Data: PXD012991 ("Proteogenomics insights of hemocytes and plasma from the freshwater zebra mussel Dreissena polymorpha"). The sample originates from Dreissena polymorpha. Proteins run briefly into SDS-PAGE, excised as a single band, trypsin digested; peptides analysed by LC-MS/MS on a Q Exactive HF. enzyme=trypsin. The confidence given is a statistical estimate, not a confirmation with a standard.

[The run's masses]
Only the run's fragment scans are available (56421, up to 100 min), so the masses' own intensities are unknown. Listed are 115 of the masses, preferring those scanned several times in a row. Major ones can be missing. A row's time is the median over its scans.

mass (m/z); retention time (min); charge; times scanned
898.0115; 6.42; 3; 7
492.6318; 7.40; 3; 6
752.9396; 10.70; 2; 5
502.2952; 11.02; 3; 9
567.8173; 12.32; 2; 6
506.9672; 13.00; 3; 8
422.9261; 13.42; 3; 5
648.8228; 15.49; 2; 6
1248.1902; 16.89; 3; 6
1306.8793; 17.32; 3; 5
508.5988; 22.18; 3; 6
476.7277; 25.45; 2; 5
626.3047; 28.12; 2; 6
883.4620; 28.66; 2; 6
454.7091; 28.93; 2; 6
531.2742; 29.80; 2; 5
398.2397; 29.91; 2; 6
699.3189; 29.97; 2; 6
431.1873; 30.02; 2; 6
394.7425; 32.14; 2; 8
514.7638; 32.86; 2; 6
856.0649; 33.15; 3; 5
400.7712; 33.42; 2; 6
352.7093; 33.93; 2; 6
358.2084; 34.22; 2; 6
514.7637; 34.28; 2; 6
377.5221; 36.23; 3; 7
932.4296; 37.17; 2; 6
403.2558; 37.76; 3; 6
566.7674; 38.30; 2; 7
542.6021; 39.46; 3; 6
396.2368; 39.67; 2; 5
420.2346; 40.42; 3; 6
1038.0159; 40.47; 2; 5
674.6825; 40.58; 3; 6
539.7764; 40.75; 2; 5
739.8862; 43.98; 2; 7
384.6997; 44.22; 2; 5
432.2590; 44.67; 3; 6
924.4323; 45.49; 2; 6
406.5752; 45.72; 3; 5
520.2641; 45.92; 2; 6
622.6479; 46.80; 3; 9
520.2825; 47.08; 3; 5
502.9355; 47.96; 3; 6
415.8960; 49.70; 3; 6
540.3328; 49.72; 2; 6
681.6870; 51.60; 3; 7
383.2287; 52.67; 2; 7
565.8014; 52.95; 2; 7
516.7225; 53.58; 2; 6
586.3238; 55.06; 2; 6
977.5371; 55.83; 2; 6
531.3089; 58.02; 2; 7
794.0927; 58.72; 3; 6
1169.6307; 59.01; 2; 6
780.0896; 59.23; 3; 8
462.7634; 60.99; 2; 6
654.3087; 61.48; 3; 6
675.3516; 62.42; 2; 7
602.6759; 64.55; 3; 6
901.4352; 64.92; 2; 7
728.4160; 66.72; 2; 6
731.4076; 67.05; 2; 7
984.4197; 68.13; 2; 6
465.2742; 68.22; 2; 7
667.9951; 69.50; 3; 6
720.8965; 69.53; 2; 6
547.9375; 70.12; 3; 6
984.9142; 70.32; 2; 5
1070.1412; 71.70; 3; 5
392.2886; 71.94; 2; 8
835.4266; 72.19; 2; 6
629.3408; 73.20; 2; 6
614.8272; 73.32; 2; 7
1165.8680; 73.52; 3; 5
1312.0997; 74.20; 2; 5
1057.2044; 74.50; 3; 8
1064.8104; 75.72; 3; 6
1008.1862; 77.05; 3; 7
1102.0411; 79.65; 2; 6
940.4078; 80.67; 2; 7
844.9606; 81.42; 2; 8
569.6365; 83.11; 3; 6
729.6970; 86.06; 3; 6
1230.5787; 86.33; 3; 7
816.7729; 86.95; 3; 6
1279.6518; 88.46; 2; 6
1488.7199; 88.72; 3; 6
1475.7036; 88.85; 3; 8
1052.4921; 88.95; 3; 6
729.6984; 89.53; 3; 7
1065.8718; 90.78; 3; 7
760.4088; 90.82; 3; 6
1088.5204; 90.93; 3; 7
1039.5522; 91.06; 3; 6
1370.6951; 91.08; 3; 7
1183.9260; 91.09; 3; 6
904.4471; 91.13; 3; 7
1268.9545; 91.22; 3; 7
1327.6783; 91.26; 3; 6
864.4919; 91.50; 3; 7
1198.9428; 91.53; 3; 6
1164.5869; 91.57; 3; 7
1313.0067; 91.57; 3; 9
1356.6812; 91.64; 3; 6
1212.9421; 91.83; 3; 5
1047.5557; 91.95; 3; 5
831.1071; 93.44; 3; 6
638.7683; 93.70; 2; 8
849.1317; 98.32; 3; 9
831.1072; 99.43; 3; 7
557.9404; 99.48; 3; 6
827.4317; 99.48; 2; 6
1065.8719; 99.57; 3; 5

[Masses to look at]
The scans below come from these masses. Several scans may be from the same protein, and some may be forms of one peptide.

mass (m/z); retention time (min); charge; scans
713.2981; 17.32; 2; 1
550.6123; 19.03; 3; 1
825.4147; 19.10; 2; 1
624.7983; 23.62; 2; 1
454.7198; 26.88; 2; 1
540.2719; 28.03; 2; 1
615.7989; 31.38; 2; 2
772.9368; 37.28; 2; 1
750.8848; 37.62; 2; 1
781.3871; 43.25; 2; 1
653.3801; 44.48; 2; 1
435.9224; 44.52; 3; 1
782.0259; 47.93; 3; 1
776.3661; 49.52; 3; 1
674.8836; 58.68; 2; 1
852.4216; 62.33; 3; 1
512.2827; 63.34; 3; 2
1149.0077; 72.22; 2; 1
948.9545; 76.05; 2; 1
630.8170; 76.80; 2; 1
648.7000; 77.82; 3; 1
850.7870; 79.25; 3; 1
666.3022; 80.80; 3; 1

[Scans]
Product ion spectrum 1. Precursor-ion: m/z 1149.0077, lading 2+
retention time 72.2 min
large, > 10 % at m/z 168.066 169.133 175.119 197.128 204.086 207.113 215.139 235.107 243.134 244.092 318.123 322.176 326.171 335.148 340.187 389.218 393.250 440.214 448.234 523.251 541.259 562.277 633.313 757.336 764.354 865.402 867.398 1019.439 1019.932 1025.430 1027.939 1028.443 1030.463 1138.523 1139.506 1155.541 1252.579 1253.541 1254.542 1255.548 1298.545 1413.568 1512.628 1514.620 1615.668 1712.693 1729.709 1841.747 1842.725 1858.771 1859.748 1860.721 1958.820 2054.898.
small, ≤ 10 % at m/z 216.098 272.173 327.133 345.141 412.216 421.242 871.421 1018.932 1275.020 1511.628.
Potential peptides:
1) ELPVENTTDC(+57.02)LC(+57.02)TMANIC(+57.02)R [firm]
Assigned peaks: 169.13 = int PV-CO | 175.12 = y1 | 197.13 = int PV | 215.14 = a2 | 216.10 = int NT | 243.13 = b2 | 244.09 = int EN | 318.12 = y2-NH3 | 322.18 = b3-H2O | 326.17 = int PVE | 327.13 = int ENT-H2O | 335.15 = y2 | 340.19 = b3 | 345.14 = int ENT | 421.24 = b4-H2O | 440.21 = int PVEN | 448.23 = y3 | 541.26 = int PVENT | 562.28 = y4 | 633.31 = y5 | 764.35 = y6 | 865.40 = y7 | 1018.93 = y17-H2O++ | 1025.43 = y8 | 1027.94 = y17++ | 1028.44 = y17++ isotope | 1138.52 = y9 | 1255.55 = b11-NH3 | 1298.55 = y10 | 1413.57 = y11 | 1514.62 = y12 | 1615.67 = y13 | 1712.69 = y14-NH3 | 1729.71 = y14

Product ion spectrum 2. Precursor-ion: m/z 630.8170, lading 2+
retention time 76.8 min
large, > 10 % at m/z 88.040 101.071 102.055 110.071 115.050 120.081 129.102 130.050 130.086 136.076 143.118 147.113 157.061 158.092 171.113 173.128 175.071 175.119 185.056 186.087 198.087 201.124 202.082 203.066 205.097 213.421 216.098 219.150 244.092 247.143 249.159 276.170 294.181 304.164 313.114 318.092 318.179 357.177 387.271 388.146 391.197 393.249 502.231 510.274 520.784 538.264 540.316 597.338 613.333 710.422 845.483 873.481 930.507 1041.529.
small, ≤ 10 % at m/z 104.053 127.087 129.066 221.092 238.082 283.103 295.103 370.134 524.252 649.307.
Potential peptides:
1) DSQGYIGFVFK [firm]
Assigned peaks: 88.04 = a1 | 101.07 = Q immonium | 120.08 = F immonium | 129.10 = y1-H2O | 130.09 = y1-NH3 | 136.08 = Y immonium | 143.12 = int IG-CO | 147.11 = y1 | 158.09 = int QG-CO | 171.11 = int IG | 175.07 = a2 | 185.06 = b2-H2O | 186.09 = int QG | 198.09 = int SQ-H2O | 203.07 = b2 | 205.10 = int GF | 216.10 = int SQ | 219.15 = int FV-CO | 221.09 = int GY | 247.14 = int FV | 276.17 = y2-H2O | 294.18 = y2 | 304.16 = int GFV | 313.11 = b3-H2O | 318.18 = int IGF | 370.13 = b4-H2O | 388.15 = b4 | 391.20 = int GYIG | 393.25 = y3 | 540.32 = y4 | 597.34 = y5 | 710.42 = y6 | 873.48 = y7 | 930.51 = y8

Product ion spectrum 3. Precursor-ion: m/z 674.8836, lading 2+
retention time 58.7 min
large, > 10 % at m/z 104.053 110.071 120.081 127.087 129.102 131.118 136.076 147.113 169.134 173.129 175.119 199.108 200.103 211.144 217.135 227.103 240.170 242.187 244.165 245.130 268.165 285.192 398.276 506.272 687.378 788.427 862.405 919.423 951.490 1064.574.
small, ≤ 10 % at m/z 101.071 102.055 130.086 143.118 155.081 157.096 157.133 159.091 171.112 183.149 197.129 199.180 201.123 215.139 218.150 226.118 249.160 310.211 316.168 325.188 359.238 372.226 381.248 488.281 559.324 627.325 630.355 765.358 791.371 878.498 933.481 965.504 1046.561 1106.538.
Potential peptides:
1) LK(+43.01)LYTGAAEAIR [good]
Assigned peaks: 102.06 = E immonium | 136.08 = Y immonium | 175.12 = y1 | 200.10 = int GAA | 268.17 = b2-NH3 | 285.19 = b2 | 359.24 = y3 | 381.25 = b3-NH3 | 398.28 = b3 | 488.28 = y4 | 559.32 = y5 | 630.36 = y6 | 687.38 = y7 | 788.43 = y8 | 933.48 = y9-H2O | 951.49 = y9 | 1046.56 = y10-H2O | 1064.57 = y10

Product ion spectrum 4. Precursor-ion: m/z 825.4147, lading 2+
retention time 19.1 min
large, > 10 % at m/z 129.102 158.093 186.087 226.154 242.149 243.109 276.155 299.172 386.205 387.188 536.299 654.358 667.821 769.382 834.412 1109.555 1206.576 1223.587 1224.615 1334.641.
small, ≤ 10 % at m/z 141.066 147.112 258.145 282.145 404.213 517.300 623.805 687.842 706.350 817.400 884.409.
Potential peptides:
1) NAIQNPKDDHLQEK [firm]
Assigned peaks: 129.10 = y1-H2O | 147.11 = y1 | 158.09 = a2 | 186.09 = b2 | 226.15 = int PK | 242.15 = int IQ | 243.11 = int QN | 258.15 = y2-H2O | 276.16 = y2 | 282.15 = b3-NH3 | 299.17 = b3 | 386.21 = y3-H2O | 387.19 = y3-NH3 | 404.21 = y3 | 517.30 = y4 | 623.81 = b11++ | 654.36 = y5 | 667.82 = y11-NH3++ | 687.84 = b12++ | 706.35 = int PKDDHL | 769.38 = y6 | 884.41 = y7 | 1109.56 = y9 | 1206.58 = y10-NH3 | 1223.59 = y10 | 1334.64 = y11-NH3

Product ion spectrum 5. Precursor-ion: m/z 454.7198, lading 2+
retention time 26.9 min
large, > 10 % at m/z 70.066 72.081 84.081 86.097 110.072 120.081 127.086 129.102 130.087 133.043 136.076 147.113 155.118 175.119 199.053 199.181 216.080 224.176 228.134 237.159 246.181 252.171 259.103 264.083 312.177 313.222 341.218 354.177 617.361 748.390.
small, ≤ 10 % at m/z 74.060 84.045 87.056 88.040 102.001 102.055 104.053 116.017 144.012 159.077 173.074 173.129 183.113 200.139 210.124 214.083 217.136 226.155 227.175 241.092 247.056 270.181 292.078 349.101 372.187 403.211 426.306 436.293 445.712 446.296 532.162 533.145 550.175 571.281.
Potential peptides:
1) C(+57.02)MGNSIVK [firm]
Assigned peaks: 72.08 = V immonium | 84.08 = K-NH3 immonium | 86.10 = L/I immonium | 87.06 = N immonium | 104.05 = M immonium | 129.10 = y1-H2O | 130.09 = y1-NH3 | 133.04 = a1 | 147.11 = y1 | 241.09 = int GNS-H2O | 246.18 = y2 | 259.10 = int GNS | 264.08 = a2 | 292.08 = b2 | 349.10 = b3 | 372.19 = int GNSI | 445.71 = prec-H2O++ | 446.30 = y4 | 532.16 = b5-H2O | 533.15 = b5-NH3 | 550.18 = b5 | 617.36 = y6

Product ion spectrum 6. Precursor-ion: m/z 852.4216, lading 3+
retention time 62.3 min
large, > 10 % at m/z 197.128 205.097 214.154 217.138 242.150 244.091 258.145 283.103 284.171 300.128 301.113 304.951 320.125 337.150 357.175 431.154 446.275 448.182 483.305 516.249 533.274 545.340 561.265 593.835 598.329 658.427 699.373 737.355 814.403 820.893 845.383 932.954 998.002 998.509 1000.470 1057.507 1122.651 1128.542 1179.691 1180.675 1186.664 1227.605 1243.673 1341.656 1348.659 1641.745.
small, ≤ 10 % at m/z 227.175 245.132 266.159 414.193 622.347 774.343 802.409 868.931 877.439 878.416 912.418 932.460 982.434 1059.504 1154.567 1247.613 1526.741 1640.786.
Potential peptides:
1) FGDQILQINGQNVAGWDTDKAHK [good]
Assigned peaks: 205.10 = b2 | 214.15 = int QI-CO | 227.18 = int IL | 242.15 = int QI | 244.09 = int DQ | 266.16 = y2-H2O | 284.17 = y2 | 300.13 = int NGQ | 301.11 = int GDQ | 320.13 = b3 | 357.18 = int DQI | 431.15 = b4-NH3 | 448.18 = b4 | 483.31 = y4 | 533.27 = a5 | 561.27 = b5 | 598.33 = y5 | 699.37 = y6 | 802.41 = b7 | 814.40 = y7 | 820.89 = y15++ | 868.93 = y16-NH3++ | 877.44 = y16++ | 932.46 = y17-H2O++ | 932.95 = y17-NH3++ | 998.00 = y18++ | 998.51 = y18++ isotope | 1000.47 = y8 | 1057.51 = y9 | 1128.54 = y10 | 1227.61 = y11 | 1341.66 = y12 | 1526.74 = y14 | 1640.79 = y15

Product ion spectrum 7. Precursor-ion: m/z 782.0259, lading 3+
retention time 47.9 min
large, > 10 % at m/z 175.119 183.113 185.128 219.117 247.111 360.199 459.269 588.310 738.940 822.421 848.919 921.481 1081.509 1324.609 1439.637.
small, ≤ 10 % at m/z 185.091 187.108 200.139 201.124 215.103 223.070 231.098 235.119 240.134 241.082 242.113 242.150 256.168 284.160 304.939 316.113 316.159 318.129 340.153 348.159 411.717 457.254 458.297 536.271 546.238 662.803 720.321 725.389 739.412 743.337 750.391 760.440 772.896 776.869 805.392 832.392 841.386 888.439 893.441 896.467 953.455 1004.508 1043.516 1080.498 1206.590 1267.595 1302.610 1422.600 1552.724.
Potential peptides:
1) M(+15.99)VTTDVELN(+0.98)GGEC(+57.02)VPHEVANR [firm]
Assigned peaks: 175.12 = y1 | 183.11 = b2-CH4SO | 187.11 = int DV-CO | 201.12 = int VT | 215.10 = int DV | 219.12 = a2 | 235.12 = int PH | 247.11 = b2 | 284.16 = b3-CH4SO | 318.13 = int TTD | 348.16 = b3 | 360.20 = y3 | 411.72 = y7++ | 459.27 = y4 | 588.31 = y5 | 662.80 = y12++ | 720.32 = y13++ | 776.87 = y14++ | 805.39 = y7-NH3 | 822.42 = y7 | 841.39 = y15++ | 921.48 = y8 | 1081.51 = y9 | 1267.60 = y11 | 1324.61 = y12 | 1422.60 = y13-NH3 | 1439.64 = y13 | 1552.72 = y14

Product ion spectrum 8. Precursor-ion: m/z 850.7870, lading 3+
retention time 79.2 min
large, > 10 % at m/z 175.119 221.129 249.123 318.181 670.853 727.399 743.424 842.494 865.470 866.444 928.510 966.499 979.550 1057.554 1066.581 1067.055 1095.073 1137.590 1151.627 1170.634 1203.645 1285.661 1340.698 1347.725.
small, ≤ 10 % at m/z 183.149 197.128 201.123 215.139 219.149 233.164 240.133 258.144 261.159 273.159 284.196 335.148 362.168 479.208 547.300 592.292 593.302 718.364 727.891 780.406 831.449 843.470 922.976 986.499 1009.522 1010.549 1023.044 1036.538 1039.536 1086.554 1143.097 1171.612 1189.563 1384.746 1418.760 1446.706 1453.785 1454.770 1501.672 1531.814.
Potential peptides:
1) TFLGSISDYIIHHSHVPVLVC(+57.02)R [good]
Assigned peaks: 175.12 = y1 | 197.13 = int VP | 201.12 = int SI | 221.13 = a2 | 233.16 = int FL-CO | 240.13 = int LGS-H2O | 249.12 = b2 | 258.14 = int LGS | 261.16 = int FL | 335.15 = y2 | 547.30 = y4 | 670.85 = y11++ | 727.40 = y12++ | 743.42 = y6 | 842.49 = y7 | 865.47 = y14++ | 922.98 = y15++ | 966.50 = y16++ | 979.55 = y8 | 1023.04 = y17++ | 1057.55 = y18-H2O++ | 1066.58 = y9 | 1086.55 = y19-NH3++ | 1095.07 = y19++ | 1143.10 = y20-NH3++ | 1203.65 = y10 | 1340.70 = y11 | 1453.79 = y12
Probably mixed in: AVFVDLEPTVIDEVR/2 at m/z 851.46, with 318.18 = b3 | 928.51 = y8 | 1170.63 = y10 | 1285.66 = y11

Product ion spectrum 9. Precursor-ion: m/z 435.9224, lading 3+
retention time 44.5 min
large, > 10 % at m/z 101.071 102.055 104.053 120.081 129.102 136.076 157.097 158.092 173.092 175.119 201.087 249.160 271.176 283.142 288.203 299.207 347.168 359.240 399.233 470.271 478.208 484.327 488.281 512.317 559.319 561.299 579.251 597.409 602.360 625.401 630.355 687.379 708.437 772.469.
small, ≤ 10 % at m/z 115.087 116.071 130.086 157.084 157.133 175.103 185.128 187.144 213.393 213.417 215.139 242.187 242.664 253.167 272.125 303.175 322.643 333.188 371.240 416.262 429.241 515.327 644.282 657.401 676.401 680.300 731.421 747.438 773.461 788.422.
Against scan 3, the neutral mass is about 43.01 Da lighter. The peaks in common include scan 3's y1, y3, y4, y5, y6, y7 and y8. Moved by the same mass: that scan's b2 to 242.19.
Potential peptides:
1) LKLYTGAAEAIR [firm]
Assigned peaks: 102.06 = E immonium | 136.08 = Y immonium | 157.13 = int AI-CO | 158.09 = y1-NH3 | 173.09 = int AE-CO | 175.12 = y1 | 185.13 = int AI | 201.09 = int AE | 242.19 = b2 | 271.18 = y2-NH3 | 272.13 = int AAE | 288.20 = y2 | 359.24 = y3 | 470.27 = y4-H2O | 488.28 = y4 | 559.32 = y5 | 602.36 = b5-NH3 | 630.36 = y6 | 676.40 = b6 | 687.38 = y7 | 747.44 = b7 | 788.42 = y8

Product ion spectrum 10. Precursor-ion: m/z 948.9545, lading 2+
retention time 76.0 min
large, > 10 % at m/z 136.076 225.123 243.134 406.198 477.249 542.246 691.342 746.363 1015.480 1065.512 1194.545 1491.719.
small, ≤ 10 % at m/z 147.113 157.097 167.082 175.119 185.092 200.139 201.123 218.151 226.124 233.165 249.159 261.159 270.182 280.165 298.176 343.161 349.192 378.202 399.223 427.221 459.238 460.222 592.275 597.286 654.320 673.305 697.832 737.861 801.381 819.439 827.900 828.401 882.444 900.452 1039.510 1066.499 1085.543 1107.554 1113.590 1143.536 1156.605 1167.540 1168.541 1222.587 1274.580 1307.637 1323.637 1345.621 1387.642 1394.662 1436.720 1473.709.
Potential peptides:
1) (+42.01)-SLYPSLEDMKVDQMAK [firm]
Assigned peaks: 136.08 = Y immonium | 147.11 = y1 | 157.10 = int PS-CO | 167.08 = int PS-H2O | 185.09 = int PS | 200.14 = y2-H2O | 201.12 = y2-NH3 | 218.15 = y2 | 225.12 = b2-H2O | 243.13 = b2 | 280.17 = int PSL-H2O | 298.18 = int PSL | 343.16 = int VDQ | 349.19 = y3 | 378.20 = a3 | 406.20 = b3 | 427.22 = int PSLE | 459.24 = y4-H2O | 460.22 = y4-NH3 | 477.25 = y4 | 542.25 = int PSLED | 592.28 = y5 | 654.32 = y11++ | 691.34 = y6 | 697.83 = y12++ | 746.36 = y13++ | 819.44 = y7 | 827.90 = y14++ | 828.40 = y14++ isotope | 1065.51 = y9 | 1194.55 = y10 | 1307.64 = y11 | 1394.66 = y12 | 1473.71 = y13-H2O | 1491.72 = y13

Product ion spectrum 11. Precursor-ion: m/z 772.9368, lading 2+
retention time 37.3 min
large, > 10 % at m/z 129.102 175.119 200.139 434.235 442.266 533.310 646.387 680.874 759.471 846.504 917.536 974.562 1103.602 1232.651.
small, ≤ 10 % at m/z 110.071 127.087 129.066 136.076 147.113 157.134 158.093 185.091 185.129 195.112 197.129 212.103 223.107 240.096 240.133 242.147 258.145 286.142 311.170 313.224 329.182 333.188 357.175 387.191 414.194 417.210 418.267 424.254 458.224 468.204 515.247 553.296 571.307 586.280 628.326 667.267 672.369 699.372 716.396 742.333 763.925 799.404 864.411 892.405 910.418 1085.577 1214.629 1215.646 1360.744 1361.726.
Potential peptides:
1) IAKEEGASIIVTGTR [firm]
Assigned peaks: 129.07 = int GA | 157.13 = a2 | 158.09 = y1-NH3 | 175.12 = y1 | 185.13 = b2 | 200.14 = int AK | 240.13 = int KE-H2O | 258.15 = int KE | 311.17 = int AKE-H2O | 313.22 = b3 | 329.18 = int AKE | 333.19 = y3 | 417.21 = y4-NH3 | 424.25 = b4-H2O | 434.24 = y4 | 442.27 = b4 | 458.22 = int AKEE | 553.30 = b5-H2O | 571.31 = b5 | 628.33 = b6 | 646.39 = y6 | 680.87 = y13++ | 699.37 = b7 | 716.40 = y14++ | 759.47 = y7 | 763.93 = prec-H2O++ | 846.50 = y8 | 917.54 = y9 | 974.56 = y10 | 1103.60 = y11 | 1214.63 = y12-H2O | 1232.65 = y12 | 1360.74 = y13

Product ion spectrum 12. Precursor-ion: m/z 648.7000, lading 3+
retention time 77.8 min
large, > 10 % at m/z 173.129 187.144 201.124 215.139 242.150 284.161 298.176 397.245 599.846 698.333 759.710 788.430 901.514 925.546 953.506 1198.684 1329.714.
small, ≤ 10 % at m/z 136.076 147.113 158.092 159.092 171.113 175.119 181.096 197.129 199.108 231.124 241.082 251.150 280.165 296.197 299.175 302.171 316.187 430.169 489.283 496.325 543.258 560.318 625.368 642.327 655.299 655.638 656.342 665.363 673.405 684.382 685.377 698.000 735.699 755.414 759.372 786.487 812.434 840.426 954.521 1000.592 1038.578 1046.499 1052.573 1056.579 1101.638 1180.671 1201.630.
Potential peptides:
1) TVTITVMPTVIYEHIVK [firm]
Assigned peaks: 136.08 = Y immonium | 147.11 = y1 | 171.11 = int PT-CO | 173.13 = a2 | 181.10 = int PT-H2O | 187.14 = int TI-CO | 197.13 = int TI-H2O | 199.11 = int PT | 201.12 = b2 | 215.14 = int TI | 251.15 = int HI | 280.17 = int PTV-H2O | 284.16 = b3-H2O | 298.18 = int PTV | 302.17 = b3 | 316.19 = int TIT | 397.25 = b4-H2O | 496.33 = y4 | 543.26 = int IYEH | 599.85 = y10++ | 625.37 = y5 | 665.36 = y11++ | 788.43 = y6 | 901.51 = y7 | 1000.59 = y8 | 1101.64 = y9 | 1180.67 = y10-H2O | 1198.68 = y10 | 1329.71 = y11

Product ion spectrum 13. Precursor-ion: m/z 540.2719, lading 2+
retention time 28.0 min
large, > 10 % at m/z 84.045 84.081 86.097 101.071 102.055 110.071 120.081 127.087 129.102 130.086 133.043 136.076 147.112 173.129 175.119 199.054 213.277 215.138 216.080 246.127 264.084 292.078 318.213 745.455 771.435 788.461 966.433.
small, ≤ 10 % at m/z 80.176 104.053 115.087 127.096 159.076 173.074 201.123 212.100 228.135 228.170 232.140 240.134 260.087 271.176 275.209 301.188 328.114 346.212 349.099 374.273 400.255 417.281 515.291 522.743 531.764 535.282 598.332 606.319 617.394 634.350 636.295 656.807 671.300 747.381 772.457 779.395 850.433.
Against scan 5, this peptide measures about 171.10 Da heavier. Shared peaks include scan 5's b2, b3 and y1. Moved by the same mass: that scan's y2 to 417.28 (y3 here), y4 to 617.39 (y5 here), y6 to 788.46 (y7 here).
Potential peptides:
1) C(+57.02)MGNSIVK(+43.01)K [good]
Assigned peaks: 84.08 = K-NH3 immonium | 86.10 = L/I immonium | 104.05 = M immonium | 129.10 = y1-H2O | 130.09 = y1-NH3 | 133.04 = a1 | 147.11 = y1 | 264.08 = a2 | 292.08 = b2 | 301.19 = y2-NH3 | 318.21 = y2 | 349.10 = b3 | 400.26 = y3-NH3 | 417.28 = y3 | 617.39 = y5 | 771.44 = y7-NH3 | 788.46 = y7

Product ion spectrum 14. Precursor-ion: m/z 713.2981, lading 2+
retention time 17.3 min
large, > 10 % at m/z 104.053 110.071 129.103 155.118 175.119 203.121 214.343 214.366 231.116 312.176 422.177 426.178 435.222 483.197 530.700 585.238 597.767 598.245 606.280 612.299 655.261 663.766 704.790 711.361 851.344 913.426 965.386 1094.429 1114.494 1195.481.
Potential peptides:
1) VMTENHEYC(+57.02)SR [firm]
Assigned peaks: 104.05 = M immonium | 110.07 = H immonium | 175.12 = y1 | 203.12 = a2 | 231.12 = b2 | 422.18 = y3 | 426.18 = y6++ | 483.20 = y7++ | 585.24 = y4 | 598.25 = y9++ | 655.26 = y10-NH3++ | 663.77 = y10++ | 704.79 = prec-NH3++ | 851.34 = y6 | 965.39 = y7 | 1094.43 = y8 | 1195.48 = y9

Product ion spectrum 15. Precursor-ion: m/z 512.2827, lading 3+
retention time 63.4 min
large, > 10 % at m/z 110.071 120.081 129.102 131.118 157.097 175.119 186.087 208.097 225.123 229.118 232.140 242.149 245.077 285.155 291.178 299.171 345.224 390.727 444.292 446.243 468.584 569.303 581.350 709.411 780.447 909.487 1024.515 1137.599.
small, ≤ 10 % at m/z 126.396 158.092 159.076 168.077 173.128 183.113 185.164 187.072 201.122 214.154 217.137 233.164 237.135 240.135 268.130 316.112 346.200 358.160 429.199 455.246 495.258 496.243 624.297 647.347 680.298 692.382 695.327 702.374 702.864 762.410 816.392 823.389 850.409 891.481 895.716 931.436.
Potential peptides:
1) IQGVLDEAQHVLGR [firm]
Assigned peaks: 110.07 = H immonium | 129.10 = int GV-CO | 157.10 = int GV | 158.09 = y1-NH3 | 175.12 = y1 | 186.09 = int QG | 201.12 = int LD-CO | 214.15 = a2 | 225.12 = b2-NH3 | 229.12 = int LD | 232.14 = y2 | 237.14 = int HV | 242.15 = b2 | 245.08 = int DE | 285.16 = int QGV | 291.18 = y5++ | 299.17 = b3 | 316.11 = int DEA | 345.22 = y3 | 358.16 = int LDE | 390.73 = y7++ | 429.20 = int LDEA | 444.29 = y4 | 446.24 = y8-H2O++ | 455.25 = y8++ | 569.30 = y10++ | 581.35 = y5 | 647.35 = y12++ | 692.38 = y6-NH3 | 702.37 = y13-H2O++ | 702.86 = y13-NH3++ | 709.41 = y6 | 780.45 = y7 | 891.48 = y8-H2O | 909.49 = y8 | 1024.52 = y9 | 1137.60 = y10

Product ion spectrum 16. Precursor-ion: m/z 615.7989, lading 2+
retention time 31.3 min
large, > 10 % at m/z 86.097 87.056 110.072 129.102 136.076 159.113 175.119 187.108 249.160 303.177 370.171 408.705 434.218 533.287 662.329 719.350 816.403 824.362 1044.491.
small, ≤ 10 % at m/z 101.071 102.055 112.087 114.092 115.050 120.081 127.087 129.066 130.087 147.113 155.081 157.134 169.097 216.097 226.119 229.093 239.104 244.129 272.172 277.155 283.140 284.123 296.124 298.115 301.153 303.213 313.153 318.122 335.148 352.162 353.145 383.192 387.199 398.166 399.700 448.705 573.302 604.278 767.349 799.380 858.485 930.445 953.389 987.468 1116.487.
Potential peptides:
1) SVGGNPGEVVC(+57.02)R [firm]
Assigned peaks: 87.06 = N immonium | 102.06 = E immonium | 112.09 = R-NH3 immonium | 115.05 = int GG | 127.09 = int PG-CO | 155.08 = int PG | 159.11 = a2 | 169.10 = b2-H2O | 175.12 = y1 | 187.11 = b2 | 226.12 = b3-H2O | 229.09 = int GGN | 244.13 = b3 | 283.14 = b4-H2O | 284.12 = int PGE | 301.15 = b4 | 318.12 = y2-NH3 | 335.15 = y2 | 383.19 = int PGEV | 398.17 = b5-NH3 | 399.70 = y7-H2O++ | 408.71 = y7++ | 434.22 = y3 | 533.29 = y4 | 662.33 = y5 | 719.35 = y6 | 799.38 = y7-NH3 | 816.40 = y7 | 930.45 = y8 | 987.47 = y9 | 1044.49 = y10

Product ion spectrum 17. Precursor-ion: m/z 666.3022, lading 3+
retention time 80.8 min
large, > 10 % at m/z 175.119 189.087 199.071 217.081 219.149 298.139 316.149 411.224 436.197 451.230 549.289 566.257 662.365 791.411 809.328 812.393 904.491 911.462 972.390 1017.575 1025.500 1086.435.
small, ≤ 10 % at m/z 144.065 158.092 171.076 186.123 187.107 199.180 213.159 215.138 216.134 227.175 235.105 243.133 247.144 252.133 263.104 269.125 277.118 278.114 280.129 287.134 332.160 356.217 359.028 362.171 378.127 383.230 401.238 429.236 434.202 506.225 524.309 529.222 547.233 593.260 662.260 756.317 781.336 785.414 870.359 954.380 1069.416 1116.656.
Potential peptides:
1) DTSKDDFYNVFVDFER [firm]
Assigned peaks: 158.09 = y1-NH3 | 175.12 = y1 | 189.09 = a2 | 199.07 = b2-H2O | 216.13 = int SK | 217.08 = b2 | 219.15 = int VF-CO | 235.11 = int DF-CO | 247.14 = int VF | 263.10 = int DF | 277.12 = int FE | 278.11 = int YN | 287.13 = y2-NH3 | 362.17 = int FVD | 378.13 = int DDF | 434.20 = y3-NH3 | 451.23 = y3 | 506.23 = int KDDF | 529.22 = b5-H2O | 547.23 = b5 | 566.26 = y4 | 593.26 = b10++ | 662.26 = b6 | 781.34 = a7 | 809.33 = b7 | 812.39 = y6 | 911.46 = y7 | 954.38 = b8-H2O | 972.39 = b8 | 1025.50 = y8 | 1069.42 = b9-NH3 | 1086.44 = b9
Probably mixed in: ESVLIEILC(+57.02)TR/2 at m/z 666.86, with 316.15 = b3 | 429.24 = b4 | 436.20 = y3 | 662.37 = y5 | 791.41 = y6 | 904.49 = y7 | 1017.58 = y8

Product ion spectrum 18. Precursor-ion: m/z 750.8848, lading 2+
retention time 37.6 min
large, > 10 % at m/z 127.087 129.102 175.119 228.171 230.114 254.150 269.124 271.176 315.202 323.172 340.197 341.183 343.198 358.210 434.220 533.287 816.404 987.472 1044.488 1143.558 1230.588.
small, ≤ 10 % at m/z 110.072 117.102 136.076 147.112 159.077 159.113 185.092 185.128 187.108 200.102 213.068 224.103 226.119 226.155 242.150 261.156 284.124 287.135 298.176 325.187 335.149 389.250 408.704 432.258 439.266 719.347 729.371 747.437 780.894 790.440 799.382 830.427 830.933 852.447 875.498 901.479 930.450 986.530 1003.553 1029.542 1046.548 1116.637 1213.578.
Compared with scan 16, the neutral mass is about 270.17 Da heavier. The peaks in common include that scan's y3, y4, y6, y7, y7++, y8, y9 and y10.
Potential peptides:
1) VK(+43.01)SVGGNPGEVVC(+57.02)R [good]
2) (+43.01)-VKSVGGNPGEVVC(+57.02)R [speculative]
These differ only in where the modification sits.
Assigned peaks, taking the likeliest candidate: 159.11 = int SV-CO | 175.12 = y1 | 187.11 = int SV | 254.15 = b2-NH3 | 269.12 = int GNP | 271.18 = b2 | 284.12 = int PGE | 335.15 = y2 | 340.20 = b3-H2O | 341.18 = b3-NH3 | 358.21 = b3 | 408.70 = y7++ | 434.22 = y3 | 439.27 = b4-H2O | 533.29 = y4 | 719.35 = y6 | 799.38 = y7-NH3 | 816.40 = y7 | 930.45 = y8 | 987.47 = y9 | 1044.49 = y10 | 1143.56 = y11 | 1213.58 = y12-NH3 | 1230.59 = y12

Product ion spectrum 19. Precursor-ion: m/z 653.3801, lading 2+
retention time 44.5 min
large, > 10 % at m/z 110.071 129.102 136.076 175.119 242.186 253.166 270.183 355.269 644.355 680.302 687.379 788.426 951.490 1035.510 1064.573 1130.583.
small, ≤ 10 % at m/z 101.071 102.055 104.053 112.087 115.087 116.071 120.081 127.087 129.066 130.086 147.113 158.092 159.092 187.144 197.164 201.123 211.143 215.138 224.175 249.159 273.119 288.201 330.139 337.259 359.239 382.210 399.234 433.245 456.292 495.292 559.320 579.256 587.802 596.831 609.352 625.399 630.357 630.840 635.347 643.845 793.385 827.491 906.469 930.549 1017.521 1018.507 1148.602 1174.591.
The same neutral mass as scan 9, in a different charge state and at about the same time. Recurring here: scan 9's b2, y1, y2, y3, y5, y6, y7 and y8.
Potential peptides:
1) LKLYTGAAEAIR [firm]
Assigned peaks: 101.07 = int GA-CO | 102.06 = E immonium | 112.09 = R-NH3 immonium | 129.07 = int GA | 136.08 = Y immonium | 158.09 = y1-NH3 | 175.12 = y1 | 224.18 = b2-H2O | 242.19 = b2 | 288.20 = y2 | 337.26 = b3-H2O | 355.27 = b3 | 359.24 = y3 | 559.32 = y5 | 596.83 = y11++ | 630.36 = y6 | 687.38 = y7 | 788.43 = y8 | 951.49 = y9 | 1064.57 = y10
Probably mixed in: LRELLTTMGDR/2 at m/z 652.85, with 399.23 = b3 | 579.26 = y5 | 625.40 = b5 | 680.30 = y6 | 793.39 = y7 | 906.47 = y8 | 1035.51 = y9 | 1130.58 = b10

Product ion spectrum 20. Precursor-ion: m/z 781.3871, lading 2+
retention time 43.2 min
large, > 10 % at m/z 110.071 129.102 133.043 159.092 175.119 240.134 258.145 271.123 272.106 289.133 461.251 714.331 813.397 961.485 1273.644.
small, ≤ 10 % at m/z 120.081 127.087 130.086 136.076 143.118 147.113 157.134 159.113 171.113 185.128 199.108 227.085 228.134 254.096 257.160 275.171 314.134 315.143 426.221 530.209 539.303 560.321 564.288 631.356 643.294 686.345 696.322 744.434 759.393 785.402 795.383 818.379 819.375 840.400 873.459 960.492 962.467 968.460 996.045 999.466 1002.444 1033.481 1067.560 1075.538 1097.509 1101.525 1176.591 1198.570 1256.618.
Potential peptides:
1) C(+57.02)KPTDSELAVWQK [firm]
Assigned peaks: 129.10 = y1-H2O | 130.09 = y1-NH3 | 133.04 = a1 | 143.12 = int AV-CO | 147.11 = y1 | 157.13 = int LA-CO | 159.09 = W immonium | 171.11 = int AV | 185.13 = int LA | 199.11 = int PT | 257.16 = y2-H2O | 258.15 = y2-NH3 | 271.12 = b2-H2O | 272.11 = b2-NH3 | 275.17 = y2 | 289.13 = b2 | 314.13 = int PTD | 315.14 = int WQ | 461.25 = y3 | 530.21 = int PTDSE | 560.32 = y4 | 631.36 = y5 | 643.29 = int PTDSEL | 744.43 = y6 | 1075.54 = y9 | 1101.53 = b10 | 1176.59 = y10 | 1256.62 = y11-NH3 | 1273.64 = y11

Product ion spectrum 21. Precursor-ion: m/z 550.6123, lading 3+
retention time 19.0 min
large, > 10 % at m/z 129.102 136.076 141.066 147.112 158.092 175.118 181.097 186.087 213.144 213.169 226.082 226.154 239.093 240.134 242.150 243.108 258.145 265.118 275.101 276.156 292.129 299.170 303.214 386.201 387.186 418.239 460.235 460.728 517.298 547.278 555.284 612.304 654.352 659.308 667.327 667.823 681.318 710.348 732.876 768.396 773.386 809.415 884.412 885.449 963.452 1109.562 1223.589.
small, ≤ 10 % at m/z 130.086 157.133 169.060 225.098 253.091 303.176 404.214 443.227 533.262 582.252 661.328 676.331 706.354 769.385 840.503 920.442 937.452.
The same neutral mass as scan 4, at another charge and at about the same time. The peaks in common include scan 4's y2, y3, y4, y5, y6, y7, y9 and y10.
Potential peptides:
1) NAIQNPKDDHLQEK [firm]
Assigned peaks: 129.10 = y1-H2O | 130.09 = y1-NH3 | 147.11 = y1 | 158.09 = a2 | 169.06 = b2-NH3 | 186.09 = b2 | 258.15 = y2-H2O | 276.16 = y2 | 299.17 = b3 | 386.20 = y3-H2O | 387.19 = y3-NH3 | 404.21 = y3 | 517.30 = y4 | 555.28 = y9++ | 612.30 = y10++ | 654.35 = y5 | 667.33 = y11-H2O++ | 667.82 = y11-NH3++ | 676.33 = y11++ | 706.35 = int PKDDHL | 732.88 = y12++ | 768.40 = y13++ | 769.39 = y6 | 884.41 = y7 | 1109.56 = y9 | 1223.59 = y10

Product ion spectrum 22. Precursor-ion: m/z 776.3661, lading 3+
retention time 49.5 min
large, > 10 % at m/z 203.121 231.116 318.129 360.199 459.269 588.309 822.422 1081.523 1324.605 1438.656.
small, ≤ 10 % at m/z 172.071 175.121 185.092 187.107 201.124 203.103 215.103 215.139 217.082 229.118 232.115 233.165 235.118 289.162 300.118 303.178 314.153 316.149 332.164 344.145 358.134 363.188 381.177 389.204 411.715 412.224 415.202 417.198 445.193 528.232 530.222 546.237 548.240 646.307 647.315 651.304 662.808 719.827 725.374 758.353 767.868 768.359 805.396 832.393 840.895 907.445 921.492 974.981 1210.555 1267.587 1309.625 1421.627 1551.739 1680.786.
Compared with scan 7, this peptide measures about 16.98 Da lighter. Shared peaks include scan 7's y5, y7, y7++, y8, y9, y11, y12 and y12++.
Potential peptides:
1) MVTTDVELNGGEC(+57.02)VPHEVANR [firm]
Assigned peaks: 172.07 = int NG | 175.12 = y1 | 185.09 = int TT-H2O | 187.11 = int DV-CO | 201.12 = int VT | 203.10 = int TT | 203.12 = a2 | 215.10 = int DV | 217.08 = int TD | 229.12 = int VE | 231.12 = b2 | 235.12 = int PH | 289.16 = y2 | 300.12 = int TTD-H2O | 314.15 = b3-H2O | 316.15 = int TDV | 318.13 = int TTD | 332.16 = b3 | 344.15 = int DVE | 358.13 = int NGGE | 360.20 = y3 | 363.19 = y6++ | 411.72 = y7++ | 415.20 = b4-H2O | 417.20 = int VTTD | 445.19 = int TDVE | 459.27 = y4 | 530.22 = b5-H2O | 548.24 = b5 | 588.31 = y5 | 647.32 = b6 | 662.81 = y12++ | 719.83 = y13++ | 725.37 = y6 | 805.40 = y7-NH3 | 822.42 = y7 | 840.90 = y15++ | 921.49 = y8 | 1081.52 = y9 | 1210.56 = y10 | 1267.59 = y11 | 1324.61 = y12 | 1421.63 = y13-NH3 | 1438.66 = y13 | 1551.74 = y14 | 1680.79 = y15

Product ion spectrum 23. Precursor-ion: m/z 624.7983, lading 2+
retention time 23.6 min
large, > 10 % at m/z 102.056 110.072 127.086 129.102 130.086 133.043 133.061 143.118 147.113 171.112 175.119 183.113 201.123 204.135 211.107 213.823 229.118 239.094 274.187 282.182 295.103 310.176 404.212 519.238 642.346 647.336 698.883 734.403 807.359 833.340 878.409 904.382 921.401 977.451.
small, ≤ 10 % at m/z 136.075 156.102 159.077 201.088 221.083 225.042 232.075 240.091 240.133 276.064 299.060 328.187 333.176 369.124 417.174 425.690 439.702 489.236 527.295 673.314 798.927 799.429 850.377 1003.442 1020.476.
Potential peptides:
1) EVVAC(+57.02)K(+43.01)DAEGK [good]
Assigned peaks: 102.06 = a1 | 129.10 = y1-H2O | 130.09 = y1-NH3 | 133.04 = C(cam) immonium | 143.12 = int VA-CO | 147.11 = y1 | 171.11 = int VA | 201.09 = int AE | 201.12 = a2 | 204.14 = y2 | 211.11 = b2-H2O | 229.12 = b2 | 232.08 = int AC(+57.02) | 310.18 = b3-H2O | 328.19 = b3 | 333.18 = y3 | 404.21 = y4 | 417.17 = y7-NH3++ | 425.69 = y7++ | 519.24 = y5 | 673.31 = y6-NH3 | 833.34 = y7-NH3 | 850.38 = y7 | 904.38 = y8-NH3 | 921.40 = y8 | 1003.44 = y9-NH3 | 1020.48 = y9

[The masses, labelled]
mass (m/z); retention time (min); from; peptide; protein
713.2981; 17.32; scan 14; VMTENHEYC(+57.02)SR; CYRIA/CYRIB Rac1 binding domain-containing protein (A0A9D3Y9B9)
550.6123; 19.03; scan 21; NAIQNPKDDHLQEK; CYRIA/CYRIB Rac1 binding domain-containing protein (A0A9D3Y9B9)
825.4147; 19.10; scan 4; NAIQNPKDDHLQEK; CYRIA/CYRIB Rac1 binding domain-containing protein (A0A9D3Y9B9)
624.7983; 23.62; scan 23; EVVAC(+57.02)K(+43.01)DAEGK; PDZ domain-containing protein (A0A9D3Y9V6)
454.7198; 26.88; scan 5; C(+57.02)MGNSIVK; PDZ domain-containing protein (A0A9D3Y9V6)
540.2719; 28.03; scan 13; C(+57.02)MGNSIVK(+43.01)K; PDZ domain-containing protein (A0A9D3Y9V6)
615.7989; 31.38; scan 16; SVGGNPGEVVC(+57.02)R; UspA domain-containing protein (A0A9D4MRG4)
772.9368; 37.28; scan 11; IAKEEGASIIVTGTR; UspA domain-containing protein (A0A9D4MRG4)
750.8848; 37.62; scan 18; VK(+43.01)SVGGNPGEVVC(+57.02)R (site uncertain); UspA domain-containing protein (A0A9D4MRG4)
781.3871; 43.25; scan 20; C(+57.02)KPTDSELAVWQK; CYRIA/CYRIB Rac1 binding domain-containing protein (A0A9D3Y9B9)
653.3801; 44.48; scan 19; LKLYTGAAEAIR; CYRIA/CYRIB Rac1 binding domain-containing protein (A0A9D3Y9B9)
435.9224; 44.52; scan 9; LKLYTGAAEAIR; CYRIA/CYRIB Rac1 binding domain-containing protein (A0A9D3Y9B9)
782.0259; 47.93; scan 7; M(+15.99)VTTDVELN(+0.98)GGEC(+57.02)VPHEVANR; CYRIA/CYRIB Rac1 binding domain-containing protein (A0A9D3Y9B9)
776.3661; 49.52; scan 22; MVTTDVELNGGEC(+57.02)VPHEVANR; CYRIA/CYRIB Rac1 binding domain-containing protein (A0A9D3Y9B9)
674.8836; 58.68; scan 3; LK(+43.01)LYTGAAEAIR; CYRIA/CYRIB Rac1 binding domain-containing protein (A0A9D3Y9B9)
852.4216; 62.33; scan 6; FGDQILQINGQNVAGWDTDKAHK; PDZ domain-containing protein (A0A9D3Y9V6)
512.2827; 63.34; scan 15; IQGVLDEAQHVLGR; CYRIA/CYRIB Rac1 binding domain-containing protein (A0A9D3Y9B9)
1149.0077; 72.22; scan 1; ELPVENTTDC(+57.02)LC(+57.02)TMANIC(+57.02)R; CYRIA/CYRIB Rac1 binding domain-containing protein (A0A9D3Y9B9)
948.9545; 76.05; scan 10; (+42.01)-SLYPSLEDMKVDQMAK; PDZ domain-containing protein (A0A9D3Y9V6)
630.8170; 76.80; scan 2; DSQGYIGFVFK; PDZ domain-containing protein (A0A9D3Y9V6)
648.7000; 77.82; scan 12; TVTITVMPTVIYEHIVK; PDZ domain-containing protein (A0A9D3Y9V6)
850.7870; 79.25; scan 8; TFLGSISDYIIHHSHVPVLVC(+57.02)R; UspA domain-containing protein (A0A9D4MRG4)
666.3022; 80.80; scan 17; DTSKDDFYNVFVDFER; CYRIA/CYRIB Rac1 binding domain-containing protein (A0A9D3Y9B9)

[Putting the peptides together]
- Scans 1, 3, 4, 7, 9, 14, 15, 17, 19, 20, 21 and 22: 8 peptides of CYRIA/CYRIB Rac1 binding domain-containing protein (DPMN_083434, A0A9D3Y9B9). These scans cover residues 12-80, 170-190 and 218-247 of its 330 residues.
- Scans 2, 5, 6, 10, 12, 13 and 23: 7 peptides of PDZ domain-containing protein (DPMN_083918, A0A9D3Y9V6). These scans cover residues 2-17, 114-124, 154-176, 204-214 and 264-289 of its 298 residues.
- Scans 8, 11, 16 and 18: 4 peptides of UspA domain-containing protein (DPMN_004528, A0A9D4MRG4). These scans cover residues 9-37 and 45-66 of its 76 residues.